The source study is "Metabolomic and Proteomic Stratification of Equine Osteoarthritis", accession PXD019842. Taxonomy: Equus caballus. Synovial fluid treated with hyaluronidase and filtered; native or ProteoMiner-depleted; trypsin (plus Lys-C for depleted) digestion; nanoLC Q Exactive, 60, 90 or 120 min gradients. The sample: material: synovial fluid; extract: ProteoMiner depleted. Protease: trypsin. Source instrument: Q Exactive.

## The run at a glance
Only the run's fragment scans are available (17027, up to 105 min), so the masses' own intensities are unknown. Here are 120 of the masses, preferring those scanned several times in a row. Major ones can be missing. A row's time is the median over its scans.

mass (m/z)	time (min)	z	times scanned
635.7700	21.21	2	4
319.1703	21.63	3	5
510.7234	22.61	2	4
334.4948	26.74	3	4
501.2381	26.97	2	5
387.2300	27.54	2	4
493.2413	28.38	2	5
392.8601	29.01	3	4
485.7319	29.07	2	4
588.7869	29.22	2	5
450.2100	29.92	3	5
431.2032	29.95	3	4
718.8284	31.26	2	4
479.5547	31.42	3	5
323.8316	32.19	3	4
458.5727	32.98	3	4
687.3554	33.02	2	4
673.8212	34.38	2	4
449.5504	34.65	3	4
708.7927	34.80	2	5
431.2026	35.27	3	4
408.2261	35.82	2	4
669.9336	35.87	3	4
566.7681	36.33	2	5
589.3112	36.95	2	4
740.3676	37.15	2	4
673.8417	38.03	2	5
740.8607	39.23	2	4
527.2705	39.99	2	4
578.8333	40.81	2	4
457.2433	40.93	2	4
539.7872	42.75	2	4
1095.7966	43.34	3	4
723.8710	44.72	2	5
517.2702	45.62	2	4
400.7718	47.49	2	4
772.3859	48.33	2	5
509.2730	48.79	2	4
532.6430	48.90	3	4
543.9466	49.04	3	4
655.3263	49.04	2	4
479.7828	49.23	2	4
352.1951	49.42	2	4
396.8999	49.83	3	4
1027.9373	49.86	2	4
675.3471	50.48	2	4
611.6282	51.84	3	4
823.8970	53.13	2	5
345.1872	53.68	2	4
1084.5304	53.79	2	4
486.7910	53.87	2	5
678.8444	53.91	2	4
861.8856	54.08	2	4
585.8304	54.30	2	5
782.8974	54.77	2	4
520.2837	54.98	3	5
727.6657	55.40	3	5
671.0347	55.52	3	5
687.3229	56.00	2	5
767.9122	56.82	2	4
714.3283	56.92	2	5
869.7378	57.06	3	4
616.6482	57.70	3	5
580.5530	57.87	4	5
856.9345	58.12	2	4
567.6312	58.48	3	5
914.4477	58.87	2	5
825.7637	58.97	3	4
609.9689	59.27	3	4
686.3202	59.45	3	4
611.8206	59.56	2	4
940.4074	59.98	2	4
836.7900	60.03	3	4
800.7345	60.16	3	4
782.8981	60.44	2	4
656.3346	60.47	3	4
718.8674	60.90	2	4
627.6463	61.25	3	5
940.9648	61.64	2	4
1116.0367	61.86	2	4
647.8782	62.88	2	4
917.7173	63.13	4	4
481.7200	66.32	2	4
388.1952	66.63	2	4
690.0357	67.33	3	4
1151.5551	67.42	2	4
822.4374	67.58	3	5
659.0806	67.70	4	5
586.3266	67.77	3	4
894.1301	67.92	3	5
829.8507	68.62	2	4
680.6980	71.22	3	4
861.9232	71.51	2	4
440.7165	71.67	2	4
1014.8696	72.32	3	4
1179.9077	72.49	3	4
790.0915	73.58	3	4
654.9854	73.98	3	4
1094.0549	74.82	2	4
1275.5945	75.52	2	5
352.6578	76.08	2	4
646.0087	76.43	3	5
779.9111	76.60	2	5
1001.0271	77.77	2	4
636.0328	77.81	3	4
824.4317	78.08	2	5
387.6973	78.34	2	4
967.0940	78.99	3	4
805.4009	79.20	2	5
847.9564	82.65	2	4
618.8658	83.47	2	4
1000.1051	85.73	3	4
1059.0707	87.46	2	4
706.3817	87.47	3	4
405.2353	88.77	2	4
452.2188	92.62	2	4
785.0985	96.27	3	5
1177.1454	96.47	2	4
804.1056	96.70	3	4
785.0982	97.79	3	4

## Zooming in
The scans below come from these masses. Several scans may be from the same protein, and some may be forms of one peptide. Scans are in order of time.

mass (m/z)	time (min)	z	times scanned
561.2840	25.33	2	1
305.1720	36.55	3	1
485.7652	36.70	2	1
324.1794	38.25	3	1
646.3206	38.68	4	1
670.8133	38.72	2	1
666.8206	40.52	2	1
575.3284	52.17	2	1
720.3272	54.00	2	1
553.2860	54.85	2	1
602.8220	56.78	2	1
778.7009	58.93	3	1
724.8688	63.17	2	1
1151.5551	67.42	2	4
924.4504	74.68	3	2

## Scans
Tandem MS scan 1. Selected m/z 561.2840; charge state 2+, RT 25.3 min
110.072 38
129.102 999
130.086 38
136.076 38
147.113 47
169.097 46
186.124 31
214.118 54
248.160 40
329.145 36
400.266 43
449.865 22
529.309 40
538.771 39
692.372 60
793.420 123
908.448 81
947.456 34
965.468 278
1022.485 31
Fragment ions: y1 +K (147.113); y3 +RP (400.266); y4 +E (529.309); y5 +Y (692.372); y6 +T (793.420); y7 +D (908.448); y8 +G (965.468); b2 +[Carbamidomethyl]-VG (214.118); b3 +D (329.145); y1-NH3 (130.086); y8-H2O (947.456); a1 (129.102); a2 (186.124); immonium Y (136.076)
Possible peptides: {"[Carbamidomethyl]-VGDTYERPK": "75%", "anything else": "25%"}

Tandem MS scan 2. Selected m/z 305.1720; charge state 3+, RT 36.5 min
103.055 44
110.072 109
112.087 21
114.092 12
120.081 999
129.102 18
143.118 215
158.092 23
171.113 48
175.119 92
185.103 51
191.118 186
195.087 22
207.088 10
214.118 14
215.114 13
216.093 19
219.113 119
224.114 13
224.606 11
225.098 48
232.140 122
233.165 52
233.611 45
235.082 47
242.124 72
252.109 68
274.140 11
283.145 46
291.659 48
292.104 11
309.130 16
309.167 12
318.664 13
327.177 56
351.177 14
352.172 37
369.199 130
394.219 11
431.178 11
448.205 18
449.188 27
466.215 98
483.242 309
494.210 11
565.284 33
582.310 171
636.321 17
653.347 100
Fragment ions: y1 +R (175.119); y2 +G (232.140); y3 +H (369.199); y3^2 (185.103); y4 +N (483.242); y4^2 (242.124); y5 +V (582.310); y5^2 (291.659); y6 +A (653.347); y6^2 (327.177); y1-NH3 (158.092); y2-NH3 (215.114); y3-NH3 (352.172); y4-NH3 (466.215); y4-NH3^2 (233.611); y5-NH3 (565.284); y5-NH3^2 (283.145); y6-NH3 (636.321); y6-NH3^2 (318.664); a2 (233.165); AV-CO internal (143.118); AV internal (171.113); FA-CO internal (191.118); HG internal (195.087); VN internal (214.118); FA internal (219.113); NH-CO internal (224.114); NH internal (252.109); NHG internal (309.130); VNH internal (351.177); immonium H (110.072); immonium R-NH3 (112.087); immonium F (120.081)
Possible peptides: {"IFAVNHGR": "99%"}

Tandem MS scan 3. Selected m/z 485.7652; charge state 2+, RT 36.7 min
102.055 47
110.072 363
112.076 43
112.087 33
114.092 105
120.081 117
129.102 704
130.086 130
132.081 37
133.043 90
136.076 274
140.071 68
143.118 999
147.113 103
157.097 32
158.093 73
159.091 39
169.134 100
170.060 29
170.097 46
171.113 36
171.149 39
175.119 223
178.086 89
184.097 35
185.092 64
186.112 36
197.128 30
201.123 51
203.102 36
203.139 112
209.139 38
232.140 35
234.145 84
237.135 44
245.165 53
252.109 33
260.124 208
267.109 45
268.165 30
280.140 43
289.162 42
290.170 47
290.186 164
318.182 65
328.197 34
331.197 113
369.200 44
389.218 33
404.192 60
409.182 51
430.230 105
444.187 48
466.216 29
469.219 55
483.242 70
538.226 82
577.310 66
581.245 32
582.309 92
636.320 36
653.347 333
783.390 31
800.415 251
Compared with scan 2, this peptide measures about 57.02 Da heavier. The peaks in common include that scan's y1, y2, y3, y4, y5 and y6.
Fragment ions: y1 +R (175.119); y2 +G (232.140); y3 +H (369.200); y4 +N (483.242); y5 +V (582.309); y6 +A (653.347); y7 +F (800.415); b1 +[Carbamidomethyl]-I (171.113); b2 +F (318.182); b3 +A (389.218); y1-NH3 (158.093); y4-NH3 (466.216); y6-NH3 (636.320); y7-NH3 (783.390); a1 (143.118); a2 (290.186); NH internal (252.109); immonium H (110.072); immonium R-NH3 (112.087); immonium F (120.081)
Possible peptides: {"[Carbamidomethyl]-IFAVNHGR": "85%", "anything else": "15%"}

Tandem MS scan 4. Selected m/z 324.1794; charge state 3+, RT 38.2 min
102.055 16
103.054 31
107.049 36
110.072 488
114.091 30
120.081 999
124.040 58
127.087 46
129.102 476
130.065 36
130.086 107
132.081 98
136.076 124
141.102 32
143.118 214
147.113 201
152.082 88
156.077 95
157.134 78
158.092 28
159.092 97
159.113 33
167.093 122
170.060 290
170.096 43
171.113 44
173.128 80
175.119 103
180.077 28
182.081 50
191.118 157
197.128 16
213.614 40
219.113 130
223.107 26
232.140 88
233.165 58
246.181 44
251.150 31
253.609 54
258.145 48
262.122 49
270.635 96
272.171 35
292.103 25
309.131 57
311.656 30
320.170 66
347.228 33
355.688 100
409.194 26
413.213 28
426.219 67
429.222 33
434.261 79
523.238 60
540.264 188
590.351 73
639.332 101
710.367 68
Against scan 2, this peptide measures about 57.02 Da heavier. Recurring here: scan 2's y1 and y2. Shifted by that mass, divided by the ion's charge: that scan's y3 to 426.219, y3^2 to 213.614, y4 to 540.264, y4^2 to 270.635, y5 to 639.332.
Fragment ions: y1 +R (175.119); y2 +G (232.140); y3 +H[Carbamidomethyl] (426.219); y3^2 (213.614); y4 +N (540.264); y4^2 (270.635); y5 +V (639.332); y5^2 (320.170); y6 +A (710.367); y6^2 (355.688); y7^2 +F (429.222); y1-NH3 (158.092); y3-NH3 (409.194); y4-NH3 (523.238); y4-NH3^2 (262.122); y5-NH3^2 (311.656); a2 (233.165); AV-CO internal (143.118); AV internal (171.113); FA-CO internal (191.118); FA internal (219.113); NH[Carbamidomethyl] internal (309.131); immonium H (110.072); immonium F (120.081)
Possible peptides: {"IFAVNH[Carbamidomethyl]GR": "90%"}

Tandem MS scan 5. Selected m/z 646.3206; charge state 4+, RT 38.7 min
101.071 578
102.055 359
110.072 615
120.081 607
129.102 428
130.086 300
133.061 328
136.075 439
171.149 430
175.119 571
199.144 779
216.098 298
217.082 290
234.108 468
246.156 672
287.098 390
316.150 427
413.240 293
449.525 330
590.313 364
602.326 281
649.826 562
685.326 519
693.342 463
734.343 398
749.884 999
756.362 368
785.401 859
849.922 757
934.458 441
Fragment ions: y1 +R (175.119); y2 +A (246.156); y5 +QVE (602.326); y12^2 (649.826); y13^2 +S (693.342); y14^2 +L (749.884); y15^2 +A (785.401); y16^2 +E (849.922); b6 (685.326); b7 +A (756.362); immonium Q (101.071); immonium E (102.055)
Possible peptides: {"SPSRQEAQEALSPREEAGGQVEAR": "90%"}

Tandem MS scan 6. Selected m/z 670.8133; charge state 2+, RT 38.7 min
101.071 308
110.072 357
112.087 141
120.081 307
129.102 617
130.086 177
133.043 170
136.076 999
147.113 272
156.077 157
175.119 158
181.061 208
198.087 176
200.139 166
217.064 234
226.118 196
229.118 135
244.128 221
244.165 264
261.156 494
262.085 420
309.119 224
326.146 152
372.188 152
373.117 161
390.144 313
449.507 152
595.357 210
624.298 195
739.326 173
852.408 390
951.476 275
Fragment ions: y1 +K (147.113); y2 +N (261.156); y5 +AYE (624.298); y6 +D (739.326); y7 +L (852.408); y8 +V (951.476); b2 +M[Oxidation]N (262.085); b3 +Q (390.144); y1-H2O (129.102); y1-NH3 (130.086); y2-NH3 (244.128); y3-H2O (372.188); b2-CH4SO (198.087); b3-CH4SO (326.146); b3-NH3 (373.117); LD internal (229.118); immonium Q (101.071); immonium Y (136.076)
Possible peptides: {"M[Oxidation]NQVLDAYENK": "99%"}

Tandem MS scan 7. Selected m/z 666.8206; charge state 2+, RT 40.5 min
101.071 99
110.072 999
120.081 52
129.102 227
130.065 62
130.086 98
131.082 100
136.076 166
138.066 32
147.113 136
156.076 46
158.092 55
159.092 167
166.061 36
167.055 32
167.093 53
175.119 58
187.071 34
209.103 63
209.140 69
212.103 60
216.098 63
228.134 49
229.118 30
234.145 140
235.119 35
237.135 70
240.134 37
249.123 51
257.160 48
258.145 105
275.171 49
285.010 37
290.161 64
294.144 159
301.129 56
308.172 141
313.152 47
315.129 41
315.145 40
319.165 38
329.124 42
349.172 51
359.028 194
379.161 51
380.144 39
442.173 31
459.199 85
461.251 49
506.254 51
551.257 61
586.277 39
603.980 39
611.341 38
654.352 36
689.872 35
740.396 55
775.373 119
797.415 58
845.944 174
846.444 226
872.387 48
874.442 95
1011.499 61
Fragment ions: none made
Possible peptides: no reliable match

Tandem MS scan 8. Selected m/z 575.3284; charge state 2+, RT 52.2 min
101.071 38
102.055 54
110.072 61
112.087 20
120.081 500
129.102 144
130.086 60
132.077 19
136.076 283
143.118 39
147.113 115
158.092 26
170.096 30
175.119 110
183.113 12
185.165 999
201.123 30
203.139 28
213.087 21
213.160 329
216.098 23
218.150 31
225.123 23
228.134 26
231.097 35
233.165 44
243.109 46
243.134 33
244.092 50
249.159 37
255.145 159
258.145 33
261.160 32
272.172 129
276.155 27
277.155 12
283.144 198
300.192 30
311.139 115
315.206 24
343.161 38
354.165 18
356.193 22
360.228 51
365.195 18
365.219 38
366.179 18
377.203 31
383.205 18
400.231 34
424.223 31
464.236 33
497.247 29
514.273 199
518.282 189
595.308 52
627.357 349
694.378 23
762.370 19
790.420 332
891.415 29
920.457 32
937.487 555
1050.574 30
Fragment ions: y1 +R (175.119); y2 +P (272.172); y3 +Q (400.231); y4 +N (514.273); y5 +I (627.357); y6 +Y (790.420); y7 +F (937.487); y8 +I (1050.574); b2 +VI (213.160); b3 +F (360.228); y1-NH3 (158.092); y2-NH3 (255.145); y3-NH3 (383.205); y4-NH3 (497.247); y7-NH3 (920.457); a2 (185.165); IN internal (228.134); IF-CO internal (233.165); NQ internal (243.109); YI-CO internal (249.159); IF internal (261.160); YI internal (277.155); FY-CO internal (283.144); FY internal (311.139); INQ internal (356.193); IFY internal (424.223); immonium Q (101.071); immonium R-NH3 (112.087); immonium F (120.081); immonium Y (136.076)
Possible peptides: {"VIFYINQPR": "90%"}

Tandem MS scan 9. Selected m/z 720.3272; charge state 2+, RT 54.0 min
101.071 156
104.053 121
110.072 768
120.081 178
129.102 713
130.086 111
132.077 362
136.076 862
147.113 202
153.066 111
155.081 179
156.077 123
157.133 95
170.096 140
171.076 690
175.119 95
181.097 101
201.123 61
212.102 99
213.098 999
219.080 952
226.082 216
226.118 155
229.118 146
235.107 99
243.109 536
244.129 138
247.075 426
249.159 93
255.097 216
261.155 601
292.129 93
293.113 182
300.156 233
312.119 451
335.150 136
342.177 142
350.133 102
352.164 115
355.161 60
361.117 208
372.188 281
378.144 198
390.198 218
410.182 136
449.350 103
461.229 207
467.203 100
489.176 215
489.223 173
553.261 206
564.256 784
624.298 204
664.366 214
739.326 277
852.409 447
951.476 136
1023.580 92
Relative to scan 6, this peptide measures about 99.03 Da heavier. The peaks in common include scan 6's y1, y2, y5, y6, y7 and y8. Shifted by that mass: scan 6's b2 to 361.117 (b3 here), b3 to 489.176 (b4 here).
Fragment ions: y1 +K (147.113); y2 +N (261.155); y3 +E (390.198); y4 +Y (553.261); y5 +A (624.298); y6 +D (739.326); y7 +L (852.409); y8 +V (951.476); b2 +DM (247.075); b3 +N (361.117); b4 +Q (489.176); y1-H2O (129.102); y1-NH3 (130.086); y2-NH3 (244.129); y3-H2O (372.188); a2 (219.080); LDA internal (300.156); NQV internal (342.177); DAY internal (350.133); immonium Q (101.071); immonium M (104.053); immonium Y (136.076)
Possible peptides: {"DMNQVLDAYENK": "99%"}

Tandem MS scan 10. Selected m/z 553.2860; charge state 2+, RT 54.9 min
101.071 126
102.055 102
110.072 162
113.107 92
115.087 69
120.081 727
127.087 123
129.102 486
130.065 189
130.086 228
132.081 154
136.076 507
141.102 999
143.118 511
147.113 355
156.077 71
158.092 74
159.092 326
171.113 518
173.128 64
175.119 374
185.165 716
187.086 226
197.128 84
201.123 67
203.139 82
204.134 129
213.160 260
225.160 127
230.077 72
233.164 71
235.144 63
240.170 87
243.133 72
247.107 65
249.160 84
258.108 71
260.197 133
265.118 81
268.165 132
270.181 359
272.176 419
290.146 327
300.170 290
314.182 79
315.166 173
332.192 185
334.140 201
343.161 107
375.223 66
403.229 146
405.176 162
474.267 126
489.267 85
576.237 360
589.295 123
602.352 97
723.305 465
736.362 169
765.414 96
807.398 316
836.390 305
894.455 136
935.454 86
Fragment ions: y1 +R (175.119); y2 +D (290.146); y3 +D (405.176); y5 +GN (576.237); y6 +F (723.305); y7 +L (836.390); y8 +V (935.454); b2 +GL (171.113); b3 +V (270.181); y1-NH3 (158.092); a2 (143.118); immonium F (120.081)
Possible peptides: {"GLVLFGNDDR": "99%"}

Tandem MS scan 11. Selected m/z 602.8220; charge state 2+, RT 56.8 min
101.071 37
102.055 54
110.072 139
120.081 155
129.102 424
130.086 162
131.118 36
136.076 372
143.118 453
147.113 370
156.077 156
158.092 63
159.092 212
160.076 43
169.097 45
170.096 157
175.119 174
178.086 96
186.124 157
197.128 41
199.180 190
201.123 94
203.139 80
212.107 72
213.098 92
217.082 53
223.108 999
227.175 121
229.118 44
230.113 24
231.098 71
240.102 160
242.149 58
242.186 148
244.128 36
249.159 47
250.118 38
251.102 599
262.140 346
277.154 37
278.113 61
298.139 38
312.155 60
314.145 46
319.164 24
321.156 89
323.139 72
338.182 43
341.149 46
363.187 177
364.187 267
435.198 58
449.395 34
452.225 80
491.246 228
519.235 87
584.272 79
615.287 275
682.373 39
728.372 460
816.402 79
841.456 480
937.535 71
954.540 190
Fragment ions: y1 +R (175.119); y2 +Y (338.182); y3 +N (452.225); y4 +Y (615.287); y5 +L (728.372); y6 +I (841.456); y7 +I (954.540); b2 +SY (251.102); b3 +I (364.187); y1-NH3 (158.092); y2-NH3 (321.156); y3-NH3 (435.198); a2 (223.108); II-CO internal (199.180); II internal (227.175); YI-CO internal (249.159); YN-CO internal (250.118); YI internal (277.154); YN internal (278.113); immonium Y (136.076)
Possible peptides: {"SYIILYNYR": "99%"}

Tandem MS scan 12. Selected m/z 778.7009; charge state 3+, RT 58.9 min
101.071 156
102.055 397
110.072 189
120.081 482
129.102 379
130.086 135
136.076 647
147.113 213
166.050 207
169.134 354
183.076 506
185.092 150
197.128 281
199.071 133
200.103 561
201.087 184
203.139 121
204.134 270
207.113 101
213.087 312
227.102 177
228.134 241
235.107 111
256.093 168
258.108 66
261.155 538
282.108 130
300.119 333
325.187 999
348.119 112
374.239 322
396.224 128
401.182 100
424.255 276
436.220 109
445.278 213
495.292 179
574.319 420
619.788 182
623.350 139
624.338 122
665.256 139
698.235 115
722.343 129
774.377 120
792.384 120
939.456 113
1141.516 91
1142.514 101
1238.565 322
Fragment ions: y1 +K (147.113); y2 +G (204.134); y3 +G (261.155); y4 +L (374.239); y5 +A (445.278); y6 +E (574.319); y7 +W[Dioxidation] (792.384); y8 +F (939.456); y10 +DS (1141.516); y11 +P (1238.565); y11^2 (619.788); b2 +AQ (200.103); b4 +PV (396.224); b6 +QV (623.350); y1-H2O (129.102); y1-NH3 (130.086); y7-H2O (774.377); b2-NH3 (183.076); PV-CO internal (169.134); PD-CO internal (185.092); PV internal (197.128); AE internal (201.087); SF-CO internal (207.113); PD internal (213.087); EP internal (227.102); VQ internal (228.134); SF internal (235.107); AEG internal (258.108); PDS-H2O internal (282.108); PDS internal (300.119); QPV internal (325.187); W[Dioxidation]E internal (348.119); PVQV internal (424.255); PVQVA internal (495.292); PVQVAE internal (624.338); PDSFW[Dioxidation] internal (665.256); immonium Q (101.071); immonium E (102.055); immonium F (120.081); y10+i (1142.514)
Possible peptides: {"AQPVQVAEGSEPDSFW[Dioxidation]EALGGK": "90%"}

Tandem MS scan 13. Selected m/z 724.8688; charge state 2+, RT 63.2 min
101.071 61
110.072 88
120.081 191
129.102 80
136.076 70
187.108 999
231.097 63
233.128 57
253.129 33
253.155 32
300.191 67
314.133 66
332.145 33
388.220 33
Fragment ions: y2 +PA (187.108); b2 +TE (231.097); b3 +T (332.145); b3-H2O (314.133); immonium Q (101.071); immonium F (120.081)
Possible peptides: {"TETITGFQVDAVPA": "60%", "anything else": "40%"}

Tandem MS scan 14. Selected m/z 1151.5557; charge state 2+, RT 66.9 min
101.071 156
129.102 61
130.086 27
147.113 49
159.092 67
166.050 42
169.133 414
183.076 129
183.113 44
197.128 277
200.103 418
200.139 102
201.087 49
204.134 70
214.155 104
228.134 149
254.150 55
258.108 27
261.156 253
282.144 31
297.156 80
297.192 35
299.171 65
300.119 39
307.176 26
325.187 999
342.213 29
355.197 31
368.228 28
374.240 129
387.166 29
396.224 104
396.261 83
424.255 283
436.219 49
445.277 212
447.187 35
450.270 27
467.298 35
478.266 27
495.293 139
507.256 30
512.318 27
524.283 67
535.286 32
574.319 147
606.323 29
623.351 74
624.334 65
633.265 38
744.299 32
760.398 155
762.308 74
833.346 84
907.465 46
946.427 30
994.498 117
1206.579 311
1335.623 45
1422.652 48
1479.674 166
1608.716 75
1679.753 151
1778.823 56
Against scan 12, this peptide measures about 31.98 Da lighter. The peaks in common include that scan's b4, b6, y1, y2, y3, y4, y5 and y6. Shifted by that mass: that scan's y7 to 760.398, y8 to 907.465, y11 to 1206.579.
Fragment ions: y1 +K (147.113); y2 +G (204.134); y3 +G (261.156); y4 +L (374.240); y5 +A (445.277); y6 +E (574.319); y7 +W (760.398); y8 +F (907.465); y9 +S (994.498); y11 +PD (1206.579); y12 +E (1335.623); y13 +S (1422.652); y14 +G (1479.674); y15 +E (1608.716); y16 +A (1679.753); y17 +V (1778.823); b2 +AQ (200.103); b3 +P (297.156); b4 +V (396.224); b5 +Q (524.283); b6 +V (623.351); y1-H2O (129.102); y1-NH3 (130.086); b2-NH3 (183.076); b5-NH3 (507.256); b6-NH3 (606.323); a4 (368.228); PV-CO internal (169.133); PV internal (197.128); VQ-CO internal (200.139); AE internal (201.087); VQ internal (228.134); AEG internal (258.108); QVA internal (299.171); PDS internal (300.119); QPV internal (325.187); WEA internal (387.166); PVQV internal (424.255); PDSF internal (447.187); PVQVA internal (495.293); PVQVAE internal (624.334); PDSFW internal (633.265); PDSFWE internal (762.308); immonium Q (101.071); immonium W (159.092)
Possible peptides: {"AQPVQVAEGSEPDSFWEALGGK": "99%"}

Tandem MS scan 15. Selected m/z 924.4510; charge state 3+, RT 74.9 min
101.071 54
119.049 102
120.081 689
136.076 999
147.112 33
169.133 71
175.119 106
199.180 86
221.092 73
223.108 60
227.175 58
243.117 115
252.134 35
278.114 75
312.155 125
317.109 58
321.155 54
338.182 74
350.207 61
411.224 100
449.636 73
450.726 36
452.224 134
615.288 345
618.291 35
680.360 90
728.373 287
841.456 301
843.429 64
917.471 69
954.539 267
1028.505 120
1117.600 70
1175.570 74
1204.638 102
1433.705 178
Against scan 11, this peptide measures about 1566.70 Da heavier. Recurring here: scan 11's y1, y2, y3, y4, y5, y6 and y7.
Fragment ions: y1 +R (175.119); y2 +Y (338.182); y3 +N (452.224); y4 +Y (615.288); y5 +L (728.373); y6 +I (841.456); y7 +I (954.539); y8 +Y (1117.600); y9 +S (1204.638); y12 +GGD (1433.705); b4 (411.224); b7 +PAT (680.360); b8 +Y (843.429); b10 +GQ (1028.505); b11 +F (1175.570); y2-NH3 (321.155); a2 (169.133); II-CO internal (199.180); YG internal (221.092); II internal (227.175); YN internal (278.114); PVD internal (312.155); GGDS internal (317.109); PATYGQ internal (618.291); immonium Q (101.071); immonium F (120.081); immonium Y (136.076)
Possible peptides: {"VPVDPATYGQFYGGDSYIILYNYR": "98%"}

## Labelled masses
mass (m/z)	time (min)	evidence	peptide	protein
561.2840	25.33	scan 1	[Carbamidomethyl]-VGDTYERPK (uncertain)	FN1, if the peptide is right
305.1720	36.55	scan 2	IFAVNHGR	FN1
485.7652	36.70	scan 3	[Carbamidomethyl]-IFAVNHGR	FN1
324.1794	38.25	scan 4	IFAVNH[Carbamidomethyl]GR	FN1
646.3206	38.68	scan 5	SPSRQEAQEALSPREEAGGQVEAR	CGREF1
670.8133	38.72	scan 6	M[Oxidation]NQVLDAYENK	WARS1
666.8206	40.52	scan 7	no label	-
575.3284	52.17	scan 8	VIFYINQPR	FETUB
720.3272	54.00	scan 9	DMNQVLDAYENK	WARS1
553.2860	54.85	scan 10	GLVLFGNDDR	ALDH1L1
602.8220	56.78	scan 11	SYIILYNYR	GSN
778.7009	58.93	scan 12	AQPVQVAEGSEPDSFW[Dioxidation]EALGGK	GSN
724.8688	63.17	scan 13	TETITGFQVDAVPA (uncertain)	FN1, if the peptide is right
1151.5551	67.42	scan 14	AQPVQVAEGSEPDSFWEALGGK	GSN
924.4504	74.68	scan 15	VPVDPATYGQFYGGDSYIILYNYR	GSN

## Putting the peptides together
- Scans 6 and 9: 2 peptides of Tryptophan--tRNA ligase, cytoplasmic (WARS1, A0A9L0R368). These scans cover residues 137-148 of its 466 residues.
- Scans 11, 12, 14 and 15: 3 peptides of Gelsolin (GSN, Q28372). These scans cover residues 407-430 and 576-597 of its 731 residues.